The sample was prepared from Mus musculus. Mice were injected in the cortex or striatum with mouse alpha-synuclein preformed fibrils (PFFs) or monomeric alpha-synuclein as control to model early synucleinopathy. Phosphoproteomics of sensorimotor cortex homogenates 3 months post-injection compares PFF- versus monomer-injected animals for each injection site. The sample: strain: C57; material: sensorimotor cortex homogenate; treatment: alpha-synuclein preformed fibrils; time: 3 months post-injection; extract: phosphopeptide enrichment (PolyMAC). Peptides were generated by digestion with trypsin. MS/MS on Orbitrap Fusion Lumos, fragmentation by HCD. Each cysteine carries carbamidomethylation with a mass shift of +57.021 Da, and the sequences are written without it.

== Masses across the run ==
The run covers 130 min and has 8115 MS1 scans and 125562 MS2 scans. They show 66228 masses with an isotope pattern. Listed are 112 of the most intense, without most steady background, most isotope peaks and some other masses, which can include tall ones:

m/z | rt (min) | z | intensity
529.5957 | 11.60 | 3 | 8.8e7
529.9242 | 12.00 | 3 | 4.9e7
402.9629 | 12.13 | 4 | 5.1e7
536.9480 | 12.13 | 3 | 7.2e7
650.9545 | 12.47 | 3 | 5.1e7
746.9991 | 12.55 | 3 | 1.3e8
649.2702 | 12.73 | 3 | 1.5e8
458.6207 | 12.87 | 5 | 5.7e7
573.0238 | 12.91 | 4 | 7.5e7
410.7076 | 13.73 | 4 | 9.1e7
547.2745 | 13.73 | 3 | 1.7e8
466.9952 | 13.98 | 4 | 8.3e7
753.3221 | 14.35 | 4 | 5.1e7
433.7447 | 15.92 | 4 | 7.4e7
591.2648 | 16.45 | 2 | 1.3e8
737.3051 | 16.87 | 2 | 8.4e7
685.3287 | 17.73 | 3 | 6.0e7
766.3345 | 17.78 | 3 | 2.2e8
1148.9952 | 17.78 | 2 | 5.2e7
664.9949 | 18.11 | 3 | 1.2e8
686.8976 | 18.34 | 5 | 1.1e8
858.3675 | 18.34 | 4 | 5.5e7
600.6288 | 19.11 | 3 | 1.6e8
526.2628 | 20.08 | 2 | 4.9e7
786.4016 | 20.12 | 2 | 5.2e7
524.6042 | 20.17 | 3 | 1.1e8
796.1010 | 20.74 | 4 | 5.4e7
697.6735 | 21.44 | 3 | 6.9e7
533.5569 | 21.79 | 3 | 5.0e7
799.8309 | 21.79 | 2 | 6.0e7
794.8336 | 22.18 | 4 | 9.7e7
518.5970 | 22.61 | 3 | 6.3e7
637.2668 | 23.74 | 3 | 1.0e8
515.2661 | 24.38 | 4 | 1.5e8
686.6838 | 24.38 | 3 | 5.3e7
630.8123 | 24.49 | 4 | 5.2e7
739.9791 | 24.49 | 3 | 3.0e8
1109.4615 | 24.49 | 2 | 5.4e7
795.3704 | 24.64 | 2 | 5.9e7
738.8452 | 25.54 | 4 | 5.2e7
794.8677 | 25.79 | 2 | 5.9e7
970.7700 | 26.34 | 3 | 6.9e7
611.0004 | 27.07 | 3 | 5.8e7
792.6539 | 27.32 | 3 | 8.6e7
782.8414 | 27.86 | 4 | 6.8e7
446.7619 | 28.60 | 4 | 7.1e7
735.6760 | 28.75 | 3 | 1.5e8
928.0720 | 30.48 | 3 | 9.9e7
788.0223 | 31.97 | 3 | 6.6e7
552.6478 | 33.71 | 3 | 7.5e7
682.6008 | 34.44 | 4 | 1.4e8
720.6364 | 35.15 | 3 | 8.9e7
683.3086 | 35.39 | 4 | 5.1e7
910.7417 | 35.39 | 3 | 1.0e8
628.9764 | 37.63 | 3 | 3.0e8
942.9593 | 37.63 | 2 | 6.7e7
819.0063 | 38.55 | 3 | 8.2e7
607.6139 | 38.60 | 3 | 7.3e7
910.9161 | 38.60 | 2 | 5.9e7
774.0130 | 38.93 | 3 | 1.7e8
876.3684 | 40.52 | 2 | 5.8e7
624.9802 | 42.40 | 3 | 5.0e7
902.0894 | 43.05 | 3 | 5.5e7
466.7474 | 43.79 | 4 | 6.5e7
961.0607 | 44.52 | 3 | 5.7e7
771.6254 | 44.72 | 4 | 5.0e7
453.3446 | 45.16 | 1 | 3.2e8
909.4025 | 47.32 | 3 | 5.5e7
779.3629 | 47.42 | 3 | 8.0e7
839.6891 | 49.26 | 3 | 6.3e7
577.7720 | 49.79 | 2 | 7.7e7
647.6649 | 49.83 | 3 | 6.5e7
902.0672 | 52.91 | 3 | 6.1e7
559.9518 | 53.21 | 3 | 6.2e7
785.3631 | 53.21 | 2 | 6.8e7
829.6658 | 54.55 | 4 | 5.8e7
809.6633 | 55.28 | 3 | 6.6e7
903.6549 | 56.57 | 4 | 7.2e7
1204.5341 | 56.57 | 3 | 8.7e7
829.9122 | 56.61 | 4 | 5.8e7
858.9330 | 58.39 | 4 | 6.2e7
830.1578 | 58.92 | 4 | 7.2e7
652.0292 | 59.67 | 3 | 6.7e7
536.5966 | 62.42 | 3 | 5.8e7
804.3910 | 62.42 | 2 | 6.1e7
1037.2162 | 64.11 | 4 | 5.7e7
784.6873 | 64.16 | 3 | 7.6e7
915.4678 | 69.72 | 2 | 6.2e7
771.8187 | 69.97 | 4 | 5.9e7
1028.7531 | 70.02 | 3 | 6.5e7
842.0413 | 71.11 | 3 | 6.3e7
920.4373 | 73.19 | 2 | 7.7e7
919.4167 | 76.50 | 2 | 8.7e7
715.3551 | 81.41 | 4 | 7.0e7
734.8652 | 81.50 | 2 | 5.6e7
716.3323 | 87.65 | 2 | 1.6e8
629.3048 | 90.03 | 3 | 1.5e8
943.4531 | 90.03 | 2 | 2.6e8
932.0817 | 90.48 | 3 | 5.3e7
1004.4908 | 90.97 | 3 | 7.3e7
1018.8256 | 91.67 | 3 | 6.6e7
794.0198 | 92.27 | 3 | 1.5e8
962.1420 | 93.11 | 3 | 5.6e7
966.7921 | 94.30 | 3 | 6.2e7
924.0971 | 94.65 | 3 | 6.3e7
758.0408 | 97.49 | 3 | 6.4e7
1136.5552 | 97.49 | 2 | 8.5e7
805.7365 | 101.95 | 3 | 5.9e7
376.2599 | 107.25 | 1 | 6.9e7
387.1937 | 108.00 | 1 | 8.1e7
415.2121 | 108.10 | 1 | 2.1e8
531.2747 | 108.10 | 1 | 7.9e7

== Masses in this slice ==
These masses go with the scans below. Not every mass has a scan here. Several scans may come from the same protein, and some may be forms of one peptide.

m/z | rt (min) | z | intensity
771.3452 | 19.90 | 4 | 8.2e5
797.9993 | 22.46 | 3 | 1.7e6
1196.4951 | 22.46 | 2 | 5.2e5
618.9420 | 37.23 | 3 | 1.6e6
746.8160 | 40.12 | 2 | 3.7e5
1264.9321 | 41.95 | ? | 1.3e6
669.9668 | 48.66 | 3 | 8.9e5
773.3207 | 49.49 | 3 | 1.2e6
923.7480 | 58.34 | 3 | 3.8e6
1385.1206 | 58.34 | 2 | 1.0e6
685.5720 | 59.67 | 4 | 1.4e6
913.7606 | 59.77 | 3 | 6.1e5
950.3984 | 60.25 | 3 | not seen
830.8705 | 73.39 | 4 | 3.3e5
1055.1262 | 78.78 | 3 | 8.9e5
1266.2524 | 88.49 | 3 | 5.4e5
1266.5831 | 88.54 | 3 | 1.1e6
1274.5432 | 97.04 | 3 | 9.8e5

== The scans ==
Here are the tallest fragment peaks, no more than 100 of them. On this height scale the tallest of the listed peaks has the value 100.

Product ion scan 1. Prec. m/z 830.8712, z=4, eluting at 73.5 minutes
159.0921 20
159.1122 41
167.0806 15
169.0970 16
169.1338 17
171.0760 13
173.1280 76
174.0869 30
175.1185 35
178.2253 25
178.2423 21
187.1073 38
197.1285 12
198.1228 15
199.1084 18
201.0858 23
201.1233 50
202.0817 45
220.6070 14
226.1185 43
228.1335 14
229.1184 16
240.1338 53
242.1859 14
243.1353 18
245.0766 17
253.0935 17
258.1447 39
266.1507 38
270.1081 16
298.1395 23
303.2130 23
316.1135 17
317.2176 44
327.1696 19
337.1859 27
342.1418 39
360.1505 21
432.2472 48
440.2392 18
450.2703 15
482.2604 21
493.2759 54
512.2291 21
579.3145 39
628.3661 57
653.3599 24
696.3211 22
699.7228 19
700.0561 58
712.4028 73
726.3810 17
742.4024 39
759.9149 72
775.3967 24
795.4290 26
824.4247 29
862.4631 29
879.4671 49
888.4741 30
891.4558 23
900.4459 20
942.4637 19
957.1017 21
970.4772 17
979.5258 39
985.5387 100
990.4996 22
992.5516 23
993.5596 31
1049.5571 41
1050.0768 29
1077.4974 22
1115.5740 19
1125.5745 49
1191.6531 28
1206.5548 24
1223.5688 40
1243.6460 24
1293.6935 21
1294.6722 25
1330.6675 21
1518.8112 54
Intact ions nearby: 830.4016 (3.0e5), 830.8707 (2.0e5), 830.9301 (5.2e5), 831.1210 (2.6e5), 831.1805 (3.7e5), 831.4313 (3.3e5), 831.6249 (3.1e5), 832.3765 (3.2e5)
Likeliest peptide: SLAES[+79.9663]IDEALNCHPSGPMSEEPGSAQLEKR picked at isotope +1 - more likely than not, 65%; SLAESIDEALNCHPS[+79.9663]GPMSEEPGSAQLEKR picked at isotope +1 - less likely, 10%; SLAES[+79.9663]IDEALN[+0.9840]CHPSGPMSEEPGSAQLEKR - less likely, 10%
Protein: IQ motif and SEC7 domain-containing protein 2 (Iqsec2, Q5DU25)
Ion assignments, assuming the first:
ion	m/z
a2	173.1280
y1	175.1185
b2	201.1233
y2	303.2130
y9^2	493.2759
y8	888.4741
y17^2	900.4459
y9	985.5387
y11	1243.6460
y12	1330.6675

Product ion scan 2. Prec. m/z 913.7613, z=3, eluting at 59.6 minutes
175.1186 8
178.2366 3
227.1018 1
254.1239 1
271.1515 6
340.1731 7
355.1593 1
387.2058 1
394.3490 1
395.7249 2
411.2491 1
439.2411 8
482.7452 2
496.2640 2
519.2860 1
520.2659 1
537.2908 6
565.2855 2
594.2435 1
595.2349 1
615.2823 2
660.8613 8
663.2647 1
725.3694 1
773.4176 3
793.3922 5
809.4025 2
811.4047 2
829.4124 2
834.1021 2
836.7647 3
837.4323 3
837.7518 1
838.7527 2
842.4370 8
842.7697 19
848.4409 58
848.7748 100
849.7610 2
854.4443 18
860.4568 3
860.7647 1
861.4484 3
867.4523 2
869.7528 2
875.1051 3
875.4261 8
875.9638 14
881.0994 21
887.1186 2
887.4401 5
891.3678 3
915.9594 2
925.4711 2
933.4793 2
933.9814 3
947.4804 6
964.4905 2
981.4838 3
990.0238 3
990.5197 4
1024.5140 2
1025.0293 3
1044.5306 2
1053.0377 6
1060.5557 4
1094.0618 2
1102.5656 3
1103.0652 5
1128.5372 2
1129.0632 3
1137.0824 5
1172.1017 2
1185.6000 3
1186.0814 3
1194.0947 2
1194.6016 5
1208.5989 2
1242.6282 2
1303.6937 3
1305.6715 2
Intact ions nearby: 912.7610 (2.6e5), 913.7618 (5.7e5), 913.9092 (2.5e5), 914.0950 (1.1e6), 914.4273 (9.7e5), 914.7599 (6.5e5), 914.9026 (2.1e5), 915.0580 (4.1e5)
Likeliest peptide: RNS[+79.9663]VGS[+79.9663]LDSTIEGSVISSPRPHQR - almost certain, 98%
Protein: IQ motif and SEC7 domain-containing protein 2 (Iqsec2, Q5DU25)
Ion assignments:
ion	m/z
y1	175.1186
b2-NH3	254.1239
b2	271.1515
b3-H3PO4	340.1731
y6-NH3^2	387.2058
y6^2	395.7249
y7^2	439.2411
b5-H3PO4	496.2640
y4-NH3	520.2659
y4	537.2908
b5	594.2435
y12^2	660.8613
b6-H3PO4	663.2647
y6-NH3	773.4176
y7-NH3	860.4568
y16-NH3^2	867.4523
y16^2	875.9638
precursor-H3PO4^3	881.0994
b8-H3PO4	891.3678
y17^2	933.4793
y17^2+i	933.9814
y8-NH3	947.4804
y18^2	990.0238
y18^2+i	990.5197
y20-H3PO4^2	1053.0377
y9-NH3	1060.5557
y21-H3PO4^2	1102.5656
y21-H3PO4^2+i	1103.0652
y22-H3PO4^2	1186.0814
y12-NH3	1303.6937

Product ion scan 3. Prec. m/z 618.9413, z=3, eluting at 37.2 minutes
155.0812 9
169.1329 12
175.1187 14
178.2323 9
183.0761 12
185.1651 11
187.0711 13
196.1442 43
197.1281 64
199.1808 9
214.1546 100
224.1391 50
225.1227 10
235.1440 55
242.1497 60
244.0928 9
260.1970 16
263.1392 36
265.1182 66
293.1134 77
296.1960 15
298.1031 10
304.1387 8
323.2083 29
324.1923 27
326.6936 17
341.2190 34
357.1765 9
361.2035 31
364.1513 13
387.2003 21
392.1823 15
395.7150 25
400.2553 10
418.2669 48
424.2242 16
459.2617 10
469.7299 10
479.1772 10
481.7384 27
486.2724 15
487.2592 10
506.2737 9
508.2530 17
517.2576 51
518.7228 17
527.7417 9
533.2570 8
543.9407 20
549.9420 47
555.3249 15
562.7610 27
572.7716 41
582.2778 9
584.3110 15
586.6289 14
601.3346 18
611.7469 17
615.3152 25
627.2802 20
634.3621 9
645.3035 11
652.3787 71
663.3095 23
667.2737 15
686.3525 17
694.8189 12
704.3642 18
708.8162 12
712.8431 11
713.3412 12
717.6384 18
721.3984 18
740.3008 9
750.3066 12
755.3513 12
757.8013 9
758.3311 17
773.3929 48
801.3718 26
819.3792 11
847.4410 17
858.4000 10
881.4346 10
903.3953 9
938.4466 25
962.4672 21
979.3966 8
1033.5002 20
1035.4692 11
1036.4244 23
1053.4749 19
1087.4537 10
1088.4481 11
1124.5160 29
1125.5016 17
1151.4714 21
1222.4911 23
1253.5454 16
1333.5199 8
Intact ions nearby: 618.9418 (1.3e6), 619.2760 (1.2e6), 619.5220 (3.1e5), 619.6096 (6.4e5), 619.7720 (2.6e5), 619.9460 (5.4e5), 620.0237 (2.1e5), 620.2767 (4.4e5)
Likeliest peptide: QLVYEADGCS[+79.9663]PHGTLK - almost certain, 99%
Protein: IQ motif and SEC7 domain-containing protein 2 (Iqsec2, Q5DU25)
Ion assignments:
ion	m/z
internal AD	187.0711
a2	214.1546
b2-H2O	224.1391
b2-NH3	225.1227
internal VY-CO	235.1440
b2	242.1497
internal ADG	244.0928
y2	260.1970
internal VY	263.1392
internal YE-CO	265.1182
internal YE	293.1134
b3-H2O	323.2083
b3-NH3	324.1923
y6^2	326.6936
b3	341.2190
y7-H3PO4^2	361.2035
internal YEA	364.1513
internal VYE	392.1823
y4-H2O	400.2553
y4	418.2669
y9-H3PO4^2	469.7299
internal YEAD	479.1772
b4-H2O	486.2724
b4-NH3	487.2592
internal PHGTL	506.2737
y9^2	518.7228
y5	555.3249
y11-H3PO4^2	562.7610
y11^2	611.7469
b5-H2O	615.3152
y12-H3PO4^2	627.2802
y6-H2O	634.3621
y6	652.3787
y12-H2O^2	667.2737
b6-H2O	686.3525
b6	704.3642
y13-H3PO4^2	708.8162
y7-H3PO4	721.3984
y13^2	757.8013
b7-H2O	801.3718
b7	819.3792
b8-H2O	858.4000
y8-H3PO4	881.4346
y9-H3PO4	938.4466
y8	979.3966
b9	1036.4244
y10-H3PO4	1053.4749
y11-H3PO4	1124.5160
y10	1151.4714
y11	1222.4911
y12-H3PO4	1253.5454
y12-H2O	1333.5199

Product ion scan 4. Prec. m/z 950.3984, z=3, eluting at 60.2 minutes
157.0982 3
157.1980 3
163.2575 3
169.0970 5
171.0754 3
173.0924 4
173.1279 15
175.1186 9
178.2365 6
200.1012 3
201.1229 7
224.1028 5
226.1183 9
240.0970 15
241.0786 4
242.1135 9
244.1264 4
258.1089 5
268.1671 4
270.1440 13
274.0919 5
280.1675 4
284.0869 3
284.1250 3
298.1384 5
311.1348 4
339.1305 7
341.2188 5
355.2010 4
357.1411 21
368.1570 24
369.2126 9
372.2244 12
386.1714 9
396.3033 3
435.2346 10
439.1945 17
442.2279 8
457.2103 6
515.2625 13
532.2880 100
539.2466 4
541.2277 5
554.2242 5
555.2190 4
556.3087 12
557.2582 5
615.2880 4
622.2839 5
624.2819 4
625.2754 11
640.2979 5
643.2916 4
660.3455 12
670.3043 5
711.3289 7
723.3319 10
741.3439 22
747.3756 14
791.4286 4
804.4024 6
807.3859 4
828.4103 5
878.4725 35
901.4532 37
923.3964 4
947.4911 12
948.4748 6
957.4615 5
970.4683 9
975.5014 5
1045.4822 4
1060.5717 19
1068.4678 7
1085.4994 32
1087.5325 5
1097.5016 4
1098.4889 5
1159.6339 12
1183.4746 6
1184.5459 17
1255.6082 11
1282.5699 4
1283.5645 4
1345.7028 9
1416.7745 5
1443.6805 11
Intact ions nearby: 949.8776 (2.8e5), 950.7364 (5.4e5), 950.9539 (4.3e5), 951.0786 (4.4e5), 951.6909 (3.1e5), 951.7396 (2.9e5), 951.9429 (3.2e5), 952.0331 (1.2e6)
Likeliest peptide: TVS[+79.9663]VEGDAPGSDLSTAVDS[+79.9663]PGSQPPYR - more likely than not, 65%; TVSVEGDAPGS[+79.9663]DLSTAVDS[+79.9663]PGSQPPYR - less likely, 15%; T[+79.9663]VSVEGDAPGSDLSTAVDS[+79.9663]PGSQPPYR - less likely, 5%
The fragments leave the site open.
Protein: a variant or close relative of IQ motif and SEC7 domain-containing protein 2 (Iqsec2, Q5DU25)
Ion assignments, assuming the first:
ion	m/z
internal AP	169.0970
internal TA	173.0924
a2	173.1279
y1	175.1186
b2	201.1229
internal PGS-H2O	224.1028
internal QP	226.1183
internal PGS	242.1135
b3-H3PO4	270.1440
internal DAP	284.1250
internal PGSD	357.1411
b4-H3PO4	369.2126
y3	435.2346
y8-H2O^2	442.2279
y4-NH3	515.2625
y4	532.2880
internal PGSDLS	557.2582
y5	660.3455
b7-H3PO4	670.3043
b8-H3PO4	741.3439
y6	747.3756
y7	804.4024
y8	901.4532
y9-H3PO4	970.4683
y10-H3PO4	1085.4994
y10	1183.4746
y12-H3PO4	1255.6082
y14-H3PO4	1443.6805

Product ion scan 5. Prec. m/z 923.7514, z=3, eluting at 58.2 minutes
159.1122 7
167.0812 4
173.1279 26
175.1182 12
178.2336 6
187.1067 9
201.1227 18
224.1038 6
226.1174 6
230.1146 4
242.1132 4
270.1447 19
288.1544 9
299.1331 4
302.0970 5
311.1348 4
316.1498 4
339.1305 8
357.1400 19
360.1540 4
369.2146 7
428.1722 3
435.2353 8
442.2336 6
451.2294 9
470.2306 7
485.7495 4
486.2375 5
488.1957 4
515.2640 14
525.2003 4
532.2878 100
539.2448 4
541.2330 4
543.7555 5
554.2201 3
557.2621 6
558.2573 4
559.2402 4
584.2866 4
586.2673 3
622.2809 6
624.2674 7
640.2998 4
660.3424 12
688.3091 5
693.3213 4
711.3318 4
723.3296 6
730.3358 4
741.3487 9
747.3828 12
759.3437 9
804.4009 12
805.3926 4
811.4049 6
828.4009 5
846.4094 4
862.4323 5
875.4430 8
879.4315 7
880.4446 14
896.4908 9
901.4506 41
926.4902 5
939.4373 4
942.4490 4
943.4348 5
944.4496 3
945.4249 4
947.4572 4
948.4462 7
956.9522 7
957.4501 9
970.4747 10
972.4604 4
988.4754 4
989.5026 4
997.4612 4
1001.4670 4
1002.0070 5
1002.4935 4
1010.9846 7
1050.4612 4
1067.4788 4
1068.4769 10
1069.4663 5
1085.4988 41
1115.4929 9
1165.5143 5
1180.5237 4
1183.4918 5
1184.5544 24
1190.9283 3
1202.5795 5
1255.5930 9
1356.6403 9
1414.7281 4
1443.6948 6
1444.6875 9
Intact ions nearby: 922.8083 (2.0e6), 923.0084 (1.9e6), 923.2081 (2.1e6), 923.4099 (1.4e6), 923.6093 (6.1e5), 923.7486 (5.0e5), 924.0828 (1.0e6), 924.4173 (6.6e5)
Likeliest peptide: TVSVEGDAPGSDLSTAVDS[+79.9663]PGSQPPYR - almost certain, 99%
Protein: a variant or close relative of IQ motif and SEC7 domain-containing protein 2 (Iqsec2, Q5DU25)
Ion assignments:
ion	m/z
internal VS-CO	159.1122
a2	173.1279
y1	175.1182
internal VS	187.1067
b2	201.1227
internal PGS-H2O	224.1038
internal QP	226.1174
internal PGS	242.1132
b3-H2O	270.1447
b3	288.1544
internal EGD	302.0970
internal SVE	316.1498
internal PGSD	357.1400
b4-H2O	369.2146
y3	435.2353
y8^2	451.2294
y9-H3PO4^2	485.7495
internal QPPY	486.2375
y4-NH3	515.2640
y4	532.2878
y5	660.3424
b7	688.3091
b8-H2O	741.3487
y6	747.3828
b8	759.3437
y7	804.4009
y8	901.4506
y19-H3PO4^2	956.9522
y19-H3PO4^2+i	957.4501
y9-H3PO4	970.4747
y10-H3PO4	1085.4988
b12	1115.4929
y10	1183.4918
y11-H3PO4	1184.5544
y12-H3PO4	1255.5930
y13-H3PO4	1356.6403
y14-H3PO4	1443.6948
y14-H3PO4+i	1444.6875

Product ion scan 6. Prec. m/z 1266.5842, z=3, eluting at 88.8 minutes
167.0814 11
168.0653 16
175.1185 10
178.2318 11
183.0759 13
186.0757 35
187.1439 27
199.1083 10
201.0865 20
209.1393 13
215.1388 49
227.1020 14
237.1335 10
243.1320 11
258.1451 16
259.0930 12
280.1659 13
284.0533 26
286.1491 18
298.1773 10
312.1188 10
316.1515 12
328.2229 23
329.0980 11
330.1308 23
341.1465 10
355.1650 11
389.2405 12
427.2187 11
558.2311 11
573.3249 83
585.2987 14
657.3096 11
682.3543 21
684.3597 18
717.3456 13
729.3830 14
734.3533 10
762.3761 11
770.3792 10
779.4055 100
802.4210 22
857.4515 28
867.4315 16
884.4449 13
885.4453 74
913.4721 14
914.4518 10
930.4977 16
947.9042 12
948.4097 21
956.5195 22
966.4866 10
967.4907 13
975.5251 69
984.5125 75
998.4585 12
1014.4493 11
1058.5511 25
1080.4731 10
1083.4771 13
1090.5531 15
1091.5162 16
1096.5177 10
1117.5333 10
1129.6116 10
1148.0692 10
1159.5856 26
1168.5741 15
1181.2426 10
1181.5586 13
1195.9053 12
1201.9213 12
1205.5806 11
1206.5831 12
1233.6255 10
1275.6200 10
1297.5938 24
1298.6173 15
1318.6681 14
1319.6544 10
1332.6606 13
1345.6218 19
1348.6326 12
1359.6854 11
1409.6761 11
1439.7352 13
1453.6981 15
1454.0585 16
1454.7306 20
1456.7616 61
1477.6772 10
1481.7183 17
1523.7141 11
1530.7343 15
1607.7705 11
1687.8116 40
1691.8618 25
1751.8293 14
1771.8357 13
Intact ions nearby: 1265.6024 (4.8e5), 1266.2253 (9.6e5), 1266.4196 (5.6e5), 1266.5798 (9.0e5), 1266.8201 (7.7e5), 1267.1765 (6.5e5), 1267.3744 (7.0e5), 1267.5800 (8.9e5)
Likeliest peptide: RES[+79.9663]KEQQEDSSATSFSDLPLYLDDPVPPPSPER picked at isotope +1 - less likely, 25%; RESKEQQEDSSATSFS[+79.9663]DLPLYLDDPVPPPSPER picked at isotope +1 - less likely, 15%; RESKEQQEDSS[+79.9663]ATSFSDLPLYLDDPVPPPSPER picked at isotope +1 - less likely, 15%; RESKEQQEDSSATS[+79.9663]FSDLPLYLDDPVPPPSPER picked at isotope +1 - less likely, 10%
The fragments leave the site open.
Protein: IQ motif and SEC7 domain-containing protein 2 (Iqsec2, Q5DU25), if the peptide is right
Ion assignments, assuming the first:
ion	m/z
y1	175.1185
b2	286.1491
y5	585.2987
y6	682.3543
y7-NH3	762.3761
y7	779.4055
b17-H3PO4^2	947.9042
b17-H3PO4^2+i	948.4097
y9	975.5251
y10	1090.5531
y11	1205.5806
y11+i	1206.5831
y12	1318.6681
y13	1481.7183
y15	1691.8618
y32-H3PO4^2	1771.8357

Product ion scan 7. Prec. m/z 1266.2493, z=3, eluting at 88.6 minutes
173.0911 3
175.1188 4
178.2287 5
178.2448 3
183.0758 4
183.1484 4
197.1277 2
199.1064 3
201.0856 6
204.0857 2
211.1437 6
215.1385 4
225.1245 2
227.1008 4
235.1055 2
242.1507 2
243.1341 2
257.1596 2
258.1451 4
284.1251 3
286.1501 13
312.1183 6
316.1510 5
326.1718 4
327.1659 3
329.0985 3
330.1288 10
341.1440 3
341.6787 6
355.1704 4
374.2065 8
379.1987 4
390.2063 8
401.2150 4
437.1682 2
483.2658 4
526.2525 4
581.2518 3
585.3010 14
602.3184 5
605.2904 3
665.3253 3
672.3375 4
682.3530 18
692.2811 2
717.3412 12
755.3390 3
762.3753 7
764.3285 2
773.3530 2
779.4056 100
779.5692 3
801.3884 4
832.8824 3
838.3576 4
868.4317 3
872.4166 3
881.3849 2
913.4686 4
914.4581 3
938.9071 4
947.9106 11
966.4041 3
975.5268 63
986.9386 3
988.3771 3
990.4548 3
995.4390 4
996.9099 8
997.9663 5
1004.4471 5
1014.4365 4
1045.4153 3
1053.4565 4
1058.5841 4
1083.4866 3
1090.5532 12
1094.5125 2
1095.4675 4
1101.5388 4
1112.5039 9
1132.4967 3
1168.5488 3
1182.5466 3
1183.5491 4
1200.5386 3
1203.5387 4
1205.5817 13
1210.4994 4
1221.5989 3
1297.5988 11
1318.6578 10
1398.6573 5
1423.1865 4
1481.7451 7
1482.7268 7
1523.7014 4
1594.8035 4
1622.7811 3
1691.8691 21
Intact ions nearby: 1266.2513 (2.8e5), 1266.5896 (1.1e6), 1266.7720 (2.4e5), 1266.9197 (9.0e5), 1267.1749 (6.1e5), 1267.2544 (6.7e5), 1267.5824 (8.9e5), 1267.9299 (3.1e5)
Likeliest peptide: RES[+79.9663]KEQQEDSSATSFSDLPLYLDDPVPPPSPER - almost certain, 99%
Protein: IQ motif and SEC7 domain-containing protein 2 (Iqsec2, Q5DU25)
Ion assignments:
ion	m/z
internal AT	173.0911
y1	175.1188
internal LP-CO	183.1484
internal PV	197.1277
internal PE-CO	199.1064
internal LP	211.1437
internal PE	227.1008
internal KE	258.1451
b2	286.1501
internal SDL	316.1510
internal DLP	326.1718
y6^2	341.6787
b3-H3PO4	355.1704
internal PLY	374.2065
internal PPPS	379.1987
y7^2	390.2063
y3	401.2150
internal SFSD	437.1682
b4-H3PO4	483.2658
b4	581.2518
y5	585.3010
internal PLYLD	602.3184
internal PPPSPE	605.2904
y6-NH3	665.3253
y6	682.3530
b5-H2O	692.2811
y7-NH3	762.3753
b14-H3PO4^2	773.3530
y7	779.4056
b6	838.3576
b7-H3PO4	868.4317
b17-H3PO4^2	947.9106
b7	966.4041
y9	975.5268
b17-NH3^2	988.3771
b17^2	996.9099
b18-H3PO4^2	1004.4471
b18^2	1053.4565
y10	1090.5532
b8	1095.4675
b9-H3PO4	1112.5039
y11	1205.5817
y12	1318.6578
y13	1481.7451
y14	1594.8035
y15	1691.8691

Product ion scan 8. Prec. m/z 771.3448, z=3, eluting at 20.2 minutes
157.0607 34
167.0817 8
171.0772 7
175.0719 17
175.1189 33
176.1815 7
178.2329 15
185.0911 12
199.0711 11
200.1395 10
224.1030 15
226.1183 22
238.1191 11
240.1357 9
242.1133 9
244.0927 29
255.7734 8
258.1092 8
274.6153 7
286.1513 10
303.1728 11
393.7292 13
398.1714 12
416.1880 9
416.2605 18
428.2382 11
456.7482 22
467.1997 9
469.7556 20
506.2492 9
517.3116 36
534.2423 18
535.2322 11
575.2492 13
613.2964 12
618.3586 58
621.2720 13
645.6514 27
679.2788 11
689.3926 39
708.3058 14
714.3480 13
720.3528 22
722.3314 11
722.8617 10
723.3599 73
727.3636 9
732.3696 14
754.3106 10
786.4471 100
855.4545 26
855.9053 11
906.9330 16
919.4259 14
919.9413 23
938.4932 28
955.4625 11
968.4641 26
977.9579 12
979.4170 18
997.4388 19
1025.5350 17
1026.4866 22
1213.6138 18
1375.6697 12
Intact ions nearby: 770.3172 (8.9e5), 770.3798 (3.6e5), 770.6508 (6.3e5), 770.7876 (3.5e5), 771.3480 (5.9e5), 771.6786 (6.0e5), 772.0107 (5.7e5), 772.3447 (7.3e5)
Likeliest peptide: SSSPGAGGGHSTSTSTS[+79.9663]PATTLQR - more likely than not, 80%
Protein: IQ motif and SEC7 domain-containing protein 2 (Iqsec2, Q5DU25), if the peptide is right
Ion assignments:
ion	m/z
b2-H2O	157.0607
b2	175.0719
y1	175.1189
internal SPG-H2O	224.1030
internal PGA	226.1183
internal SPG	242.1133
b3-H2O	244.0927
y2-NH3	286.1513
y2	303.1728
y7^2	393.7292
b10^2	398.1714
y3	416.2605
y8-H3PO4^2	428.2382
y4	517.3116
y5	618.3586
y6	689.3926
y7	786.4471
y8-H3PO4	855.4545

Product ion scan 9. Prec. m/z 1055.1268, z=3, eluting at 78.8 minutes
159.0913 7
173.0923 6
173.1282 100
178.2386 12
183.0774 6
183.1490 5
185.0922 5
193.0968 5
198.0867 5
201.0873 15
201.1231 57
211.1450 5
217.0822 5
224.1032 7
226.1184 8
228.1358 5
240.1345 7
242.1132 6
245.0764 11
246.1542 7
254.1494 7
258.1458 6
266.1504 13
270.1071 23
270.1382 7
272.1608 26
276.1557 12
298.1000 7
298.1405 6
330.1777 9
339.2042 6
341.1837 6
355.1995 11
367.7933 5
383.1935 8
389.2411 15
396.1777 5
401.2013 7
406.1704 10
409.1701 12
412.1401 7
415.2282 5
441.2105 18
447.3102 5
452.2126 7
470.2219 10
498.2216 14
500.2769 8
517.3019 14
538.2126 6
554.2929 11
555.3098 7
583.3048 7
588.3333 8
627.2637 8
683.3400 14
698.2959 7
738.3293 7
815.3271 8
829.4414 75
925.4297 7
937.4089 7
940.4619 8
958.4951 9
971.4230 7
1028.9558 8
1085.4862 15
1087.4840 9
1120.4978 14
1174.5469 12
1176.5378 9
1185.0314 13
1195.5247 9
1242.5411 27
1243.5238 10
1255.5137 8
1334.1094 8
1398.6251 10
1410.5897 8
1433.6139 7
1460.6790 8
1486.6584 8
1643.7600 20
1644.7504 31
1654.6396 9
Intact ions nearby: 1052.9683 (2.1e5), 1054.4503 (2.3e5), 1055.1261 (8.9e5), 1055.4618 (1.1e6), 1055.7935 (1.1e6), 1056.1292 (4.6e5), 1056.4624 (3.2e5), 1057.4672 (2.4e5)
Likeliest peptide: SLAES[+79.9663]IDEALNCHPSGPMSEEPGSAQLEK - more likely than not, 80%; SLAESIDEALNCHPS[+79.9663]GPMSEEPGSAQLEK - less likely, 10%
The fragments leave the site open.
Protein: IQ motif and SEC7 domain-containing protein 2 (Iqsec2, Q5DU25)
Ion assignments, assuming the first:
ion	m/z
internal AE-CO	173.0923
a2	173.1282
internal AE-H2O	183.0774
internal PS	185.0922
internal AE	201.0873
b2	201.1231
internal SE	217.0822
internal PSG-H2O	224.1032
internal LN	228.1358
internal PSG	242.1132
internal DE	245.0764
b3-H2O	254.1494
y2-H2O	258.1458
b3	272.1608
y2	276.1557
b4-H2O	383.1935
y3	389.2411
b4	401.2013
internal NCH	412.1401
y8^2	415.2282
internal PGSAQ	441.2105
b5-H3PO4	470.2219
y4-NH3	500.2769
y4	517.3019
internal PGSAQL	554.2929
b6-H3PO4	583.3048
y5	588.3333
y8	829.4414
y9-H2O	940.4619
y9	958.4951
y11	1174.5469
y16	1643.7600
y16+i	1644.7504

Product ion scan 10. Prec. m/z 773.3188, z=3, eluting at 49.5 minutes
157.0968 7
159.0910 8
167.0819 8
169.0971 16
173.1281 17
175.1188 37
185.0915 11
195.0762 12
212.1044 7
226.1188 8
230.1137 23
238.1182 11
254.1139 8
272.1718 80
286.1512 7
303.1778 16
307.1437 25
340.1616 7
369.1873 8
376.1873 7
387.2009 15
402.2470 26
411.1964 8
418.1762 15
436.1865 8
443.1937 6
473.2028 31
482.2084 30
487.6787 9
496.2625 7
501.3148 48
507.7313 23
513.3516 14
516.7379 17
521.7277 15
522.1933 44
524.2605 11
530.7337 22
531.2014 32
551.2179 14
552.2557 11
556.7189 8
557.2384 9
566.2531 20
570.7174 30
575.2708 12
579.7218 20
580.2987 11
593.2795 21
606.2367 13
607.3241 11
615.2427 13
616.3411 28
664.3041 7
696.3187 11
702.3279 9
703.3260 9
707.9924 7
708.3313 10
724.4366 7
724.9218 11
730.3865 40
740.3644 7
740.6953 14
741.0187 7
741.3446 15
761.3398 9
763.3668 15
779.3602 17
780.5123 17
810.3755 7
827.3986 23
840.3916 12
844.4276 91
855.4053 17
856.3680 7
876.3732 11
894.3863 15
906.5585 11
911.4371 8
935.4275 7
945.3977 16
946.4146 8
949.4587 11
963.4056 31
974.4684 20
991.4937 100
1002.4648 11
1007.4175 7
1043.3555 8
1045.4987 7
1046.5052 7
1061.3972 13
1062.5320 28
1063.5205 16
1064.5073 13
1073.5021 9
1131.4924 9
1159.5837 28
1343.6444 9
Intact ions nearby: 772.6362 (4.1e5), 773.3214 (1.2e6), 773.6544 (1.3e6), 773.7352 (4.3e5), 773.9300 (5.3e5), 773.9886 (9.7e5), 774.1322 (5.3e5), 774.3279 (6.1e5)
Likeliest peptide: ETRHS[+79.9663]WDS[+79.9663]PAFNNDVVQR - highly likely, 95%
Protein: IQ motif and SEC7 domain-containing protein 2 (Iqsec2, Q5DU25)
Ion assignments:
ion	m/z
imm(W)	159.0910
internal PA	169.0971
y1	175.1188
y2-NH3	286.1512
y2	303.1778
b3-H2O	369.1873
b3	387.2009
y3	402.2470
b7-H2O^2	487.6787
a4	496.2625
y4	501.3148
b4	524.2605
b8-H3PO4^2	531.2014
b9-H3PO4^2	579.7218
y10^2	580.2987
b5-H3PO4	593.2795
b10-H3PO4^2	615.2427
y5	616.3411
y6	730.3865
b6-H3PO4	779.3602
y7-NH3	827.3986
y7	844.4276
b7-H3PO4	894.3863
y8-NH3	974.4684
y8	991.4937
y9-NH3	1045.4987
y9-NH3+i	1046.5052
b8-H3PO4	1061.3972
y9	1062.5320
y10	1159.5837
y12-H3PO4	1343.6444

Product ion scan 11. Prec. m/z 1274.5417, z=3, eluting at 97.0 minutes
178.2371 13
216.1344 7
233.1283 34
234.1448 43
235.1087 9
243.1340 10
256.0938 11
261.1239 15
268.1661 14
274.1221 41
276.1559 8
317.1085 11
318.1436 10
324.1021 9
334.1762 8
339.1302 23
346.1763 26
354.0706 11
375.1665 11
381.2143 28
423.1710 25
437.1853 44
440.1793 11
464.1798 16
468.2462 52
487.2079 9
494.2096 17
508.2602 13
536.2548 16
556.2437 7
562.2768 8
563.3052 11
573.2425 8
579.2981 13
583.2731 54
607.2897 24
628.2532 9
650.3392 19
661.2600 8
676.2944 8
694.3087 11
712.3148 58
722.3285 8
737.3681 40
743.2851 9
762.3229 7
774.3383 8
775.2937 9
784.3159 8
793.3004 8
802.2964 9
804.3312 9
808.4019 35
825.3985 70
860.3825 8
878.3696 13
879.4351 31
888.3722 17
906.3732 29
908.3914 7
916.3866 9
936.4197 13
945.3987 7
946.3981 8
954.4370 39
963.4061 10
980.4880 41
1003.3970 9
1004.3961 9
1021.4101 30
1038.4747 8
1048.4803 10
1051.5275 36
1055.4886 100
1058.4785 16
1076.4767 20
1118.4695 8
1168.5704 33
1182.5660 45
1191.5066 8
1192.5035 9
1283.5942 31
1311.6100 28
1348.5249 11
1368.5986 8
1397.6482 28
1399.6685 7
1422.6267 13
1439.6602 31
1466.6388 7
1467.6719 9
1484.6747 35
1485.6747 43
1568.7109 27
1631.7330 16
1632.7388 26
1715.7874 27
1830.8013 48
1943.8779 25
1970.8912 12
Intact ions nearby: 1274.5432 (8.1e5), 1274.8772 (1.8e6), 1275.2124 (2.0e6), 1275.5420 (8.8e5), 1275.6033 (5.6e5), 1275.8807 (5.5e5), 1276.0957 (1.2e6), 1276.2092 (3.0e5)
Likeliest peptide: GLPYGGSCGGGIDGGGSSVTTS[+79.9663]GEFSNDITELEDSFSK - less likely, 25%; GLPYGGSCGGGIDGGGSS[+79.9663]VTTSGEFSNDITELEDSFSK - less likely, 20%; GLPYGGSCGGGIDGGGSSVTT[+79.9663]SGEFSNDITELEDSFSK - less likely, 15%; GLPYGGSCGGGIDGGGS[+79.9663]SVTTSGEFSNDITELEDSFSK - less likely, 15%
The fragments leave the site open.
Protein: IQ motif and SEC7 domain-containing protein 2 (Iqsec2, Q5DU25), if the peptide is right
Ion assignments, assuming the first:
ion	m/z
y2-H2O	216.1344
y2	234.1448
b3	268.1661
internal SND	317.1085
internal PYG	318.1436
internal S[+79.9663]GE	354.0706
internal PYGG	375.1665
y3	381.2143
internal FSND	464.1798
y4	468.2462
y5	583.2731
y6-H2O	694.3087
y6	712.3148
y7	825.3985
b10-H2O	888.3722
b10	906.3732
y8-H2O	936.4197
b11-H2O	945.3987
b11-H2O+i	946.3981
y8	954.4370
b11	963.4061
y9-NH3	1038.4747
y9	1055.4886
b12-H2O	1058.4785
b12	1076.4767
y10	1168.5704
b13	1191.5066
b13+i	1192.5035
y11	1283.5942
y12	1397.6482
y13	1484.6747
y13+i	1485.6747
y14	1631.7330
y14+i	1632.7388

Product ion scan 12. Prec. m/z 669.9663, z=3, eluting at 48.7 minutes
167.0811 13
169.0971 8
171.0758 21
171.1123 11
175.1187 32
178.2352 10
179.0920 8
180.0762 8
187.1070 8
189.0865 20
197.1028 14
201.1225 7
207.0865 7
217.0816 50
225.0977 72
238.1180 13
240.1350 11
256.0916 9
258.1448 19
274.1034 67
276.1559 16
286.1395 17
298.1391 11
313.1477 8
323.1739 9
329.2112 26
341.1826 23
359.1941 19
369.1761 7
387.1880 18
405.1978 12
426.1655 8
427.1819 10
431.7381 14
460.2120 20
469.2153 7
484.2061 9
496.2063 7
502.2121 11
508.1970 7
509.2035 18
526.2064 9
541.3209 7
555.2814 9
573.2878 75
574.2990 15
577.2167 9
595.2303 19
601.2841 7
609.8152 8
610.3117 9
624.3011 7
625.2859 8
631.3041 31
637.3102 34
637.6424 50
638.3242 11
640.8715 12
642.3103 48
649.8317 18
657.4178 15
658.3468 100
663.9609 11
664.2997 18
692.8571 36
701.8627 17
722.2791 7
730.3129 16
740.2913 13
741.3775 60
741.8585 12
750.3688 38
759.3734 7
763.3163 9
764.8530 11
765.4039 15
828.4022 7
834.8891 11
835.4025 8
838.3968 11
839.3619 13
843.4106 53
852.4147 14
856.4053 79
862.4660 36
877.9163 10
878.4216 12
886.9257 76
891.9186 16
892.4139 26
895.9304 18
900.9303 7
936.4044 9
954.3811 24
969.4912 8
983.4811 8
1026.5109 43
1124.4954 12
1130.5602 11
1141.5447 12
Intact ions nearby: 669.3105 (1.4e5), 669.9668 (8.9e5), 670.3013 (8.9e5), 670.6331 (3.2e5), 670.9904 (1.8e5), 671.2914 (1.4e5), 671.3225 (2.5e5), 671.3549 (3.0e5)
Likeliest peptide: HSWDS[+79.9663]PAFNNDVVQRR - almost certain, 99%
Protein: IQ motif and SEC7 domain-containing protein 2 (Iqsec2, Q5DU25)
Ion assignments:
ion	m/z
y1	175.1187
a2	197.1028
b2-H2O	207.0865
b2	225.0977
y5^2	329.2112
b4-H2O	508.1970
b4	526.2064
y4-NH3	541.3209
y9^2	574.2990
b5-H3PO4	595.2303
y10^2	609.8152
y10^2+i	610.3117
precursor-H3PO4^3	637.3102
precursor-H3PO4^3+i	637.6424
y11-NH3^2	649.8317
y5	657.4178
y11^2	658.3468
precursor-H2O^3	663.9609
precursor-NH3^3	664.2997
y12-H3PO4^2	692.8571
y12^2	741.8585
y13-H3PO4^2	750.3688
b7-H3PO4	763.3163
y14-H3PO4^2	843.4106
y15-H3PO4^2	886.9257
y14^2	892.4139
y9-NH3	1130.5602

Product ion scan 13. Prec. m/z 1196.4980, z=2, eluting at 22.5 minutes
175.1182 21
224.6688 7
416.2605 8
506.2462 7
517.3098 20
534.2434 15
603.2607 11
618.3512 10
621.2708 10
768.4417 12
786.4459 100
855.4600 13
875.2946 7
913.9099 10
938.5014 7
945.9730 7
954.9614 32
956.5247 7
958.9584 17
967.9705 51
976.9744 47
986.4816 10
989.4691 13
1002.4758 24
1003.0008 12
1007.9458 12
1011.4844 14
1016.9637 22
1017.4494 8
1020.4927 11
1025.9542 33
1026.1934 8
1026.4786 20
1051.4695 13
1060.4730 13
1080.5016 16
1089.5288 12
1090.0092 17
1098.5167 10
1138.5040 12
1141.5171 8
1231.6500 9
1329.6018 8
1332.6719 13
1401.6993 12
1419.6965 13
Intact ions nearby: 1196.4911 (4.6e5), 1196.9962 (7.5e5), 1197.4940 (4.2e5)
Likeliest peptide: SSS[+79.9663]PGAGGGHSTSTSTS[+79.9663]PATTLQR - highly likely, 85%; S[+79.9663]SSPGAGGGHSTSTSTS[+79.9663]PATTLQR - less likely, 5%; SS[+79.9663]SPGAGGGHSTSTSTS[+79.9663]PATTLQR - less likely, 5%
The fragments leave the site open.
Protein: IQ motif and SEC7 domain-containing protein 2 (Iqsec2, Q5DU25)
Ion assignments, assuming the first:
ion	m/z
y1	175.1182
y3	416.2605
y4	517.3098
y5	618.3512
y7-H2O	768.4417
y7	786.4459
y8-H3PO4	855.4600
b10	875.2946
y9-H3PO4	956.5247
y21-H3PO4^2	976.9744
y21-H2O^2	1016.9637
y21-NH3^2	1017.4494
y21^2	1025.9542
y22-H3PO4^2	1060.4730
y10	1141.5171
y12	1329.6018
y13-H3PO4	1332.6719
y14-H3PO4	1419.6965

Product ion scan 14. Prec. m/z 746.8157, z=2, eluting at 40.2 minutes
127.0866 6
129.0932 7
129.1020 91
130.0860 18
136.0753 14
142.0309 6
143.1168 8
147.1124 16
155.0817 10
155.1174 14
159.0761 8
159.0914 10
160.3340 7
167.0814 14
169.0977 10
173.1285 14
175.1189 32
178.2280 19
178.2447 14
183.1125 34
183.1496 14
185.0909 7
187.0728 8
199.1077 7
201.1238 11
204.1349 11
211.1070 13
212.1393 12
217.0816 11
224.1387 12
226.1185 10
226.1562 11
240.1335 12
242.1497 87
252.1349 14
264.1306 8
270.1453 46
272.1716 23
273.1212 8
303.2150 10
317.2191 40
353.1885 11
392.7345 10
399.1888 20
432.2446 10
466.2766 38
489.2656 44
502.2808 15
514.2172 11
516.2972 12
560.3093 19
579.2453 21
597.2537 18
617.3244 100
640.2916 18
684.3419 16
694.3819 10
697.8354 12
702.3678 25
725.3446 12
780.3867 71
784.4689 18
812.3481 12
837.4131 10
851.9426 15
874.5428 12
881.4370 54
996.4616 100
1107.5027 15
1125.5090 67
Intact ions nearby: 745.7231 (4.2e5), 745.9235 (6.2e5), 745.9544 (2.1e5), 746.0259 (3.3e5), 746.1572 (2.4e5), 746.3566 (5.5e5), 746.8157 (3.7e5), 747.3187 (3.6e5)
Likeliest peptide: SS[+79.9663]LEDTYGAGDGLK - about even, 60%; S[+79.9663]SLEDTYGAGDGLK - about even, 40%
The fragments leave the site open.
Protein: IQ motif and SEC7 domain-containing protein 2 (Iqsec2, Q5DU25)
Ion assignments, assuming the first:
ion	m/z
y1-H2O	129.1020
y1-NH3	130.0860
imm(Y)	136.0753
y1	147.1124
internal DT	217.0816
b3-H3PO4	270.1453
y3	317.2191
b4-H3PO4	399.1888
y4	432.2446
y5	489.2656
b5-H3PO4	514.2172
y7	617.3244
y8	780.3867
y9	881.4370
y10	996.4616
y11-H2O	1107.5027
y11	1125.5090

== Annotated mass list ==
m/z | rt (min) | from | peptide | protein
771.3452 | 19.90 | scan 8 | SSSPGAGGGHSTSTSTS[+79.9663]PATTLQR (uncertain) | Iqsec2, if the peptide is right
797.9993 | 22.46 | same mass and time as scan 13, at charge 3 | SSS[+79.9663]PGAGGGHSTSTSTS[+79.9663]PATTLQR (site uncertain) | Iqsec2
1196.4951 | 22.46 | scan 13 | SSS[+79.9663]PGAGGGHSTSTSTS[+79.9663]PATTLQR (site uncertain) | Iqsec2
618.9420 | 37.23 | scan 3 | QLVYEADGCS[+79.9663]PHGTLK | Iqsec2
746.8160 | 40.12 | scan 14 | SS[+79.9663]LEDTYGAGDGLK (site uncertain) | Iqsec2
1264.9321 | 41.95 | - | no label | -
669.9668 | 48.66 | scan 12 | HSWDS[+79.9663]PAFNNDVVQRR | Iqsec2
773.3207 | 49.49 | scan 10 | ETRHS[+79.9663]WDS[+79.9663]PAFNNDVVQR | Iqsec2
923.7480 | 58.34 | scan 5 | TVSVEGDAPGSDLSTAVDS[+79.9663]PGSQPPYR | a variant or close relative of Iqsec2
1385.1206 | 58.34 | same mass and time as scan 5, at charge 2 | TVSVEGDAPGSDLSTAVDS[+79.9663]PGSQPPYR | a variant or close relative of Iqsec2
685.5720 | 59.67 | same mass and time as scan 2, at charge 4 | RNS[+79.9663]VGS[+79.9663]LDSTIEGSVISSPRPHQR | Iqsec2
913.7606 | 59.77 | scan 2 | RNS[+79.9663]VGS[+79.9663]LDSTIEGSVISSPRPHQR | Iqsec2
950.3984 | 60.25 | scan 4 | TVS[+79.9663]VEGDAPGSDLSTAVDS[+79.9663]PGSQPPYR (site uncertain) | a variant or close relative of Iqsec2
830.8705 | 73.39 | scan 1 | SLAES[+79.9663]IDEALNCHPSGPMSEEPGSAQLEKR picked at isotope +1 (modification uncertain) | Iqsec2
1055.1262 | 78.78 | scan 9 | SLAES[+79.9663]IDEALNCHPSGPMSEEPGSAQLEK (site uncertain) | Iqsec2
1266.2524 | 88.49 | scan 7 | RES[+79.9663]KEQQEDSSATSFSDLPLYLDDPVPPPSPER | Iqsec2
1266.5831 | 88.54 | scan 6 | RES[+79.9663]KEQQEDSSATSFSDLPLYLDDPVPPPSPER picked at isotope +1 (only a guess) | Iqsec2, if the peptide is right
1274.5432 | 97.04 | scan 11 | GLPYGGSCGGGIDGGGSSVTTS[+79.9663]GEFSNDITELEDSFSK (only a guess) | Iqsec2, if the peptide is right

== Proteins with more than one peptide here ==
- Scans 1, 2, 3, 4, 5, 7, 9, 10, 12, 13 and 14: 10 peptides of IQ motif and SEC7 domain-containing protein 2 (Iqsec2, Q5DU25) or of its close relatives. Scans 6, 8 and 11 may belong here too.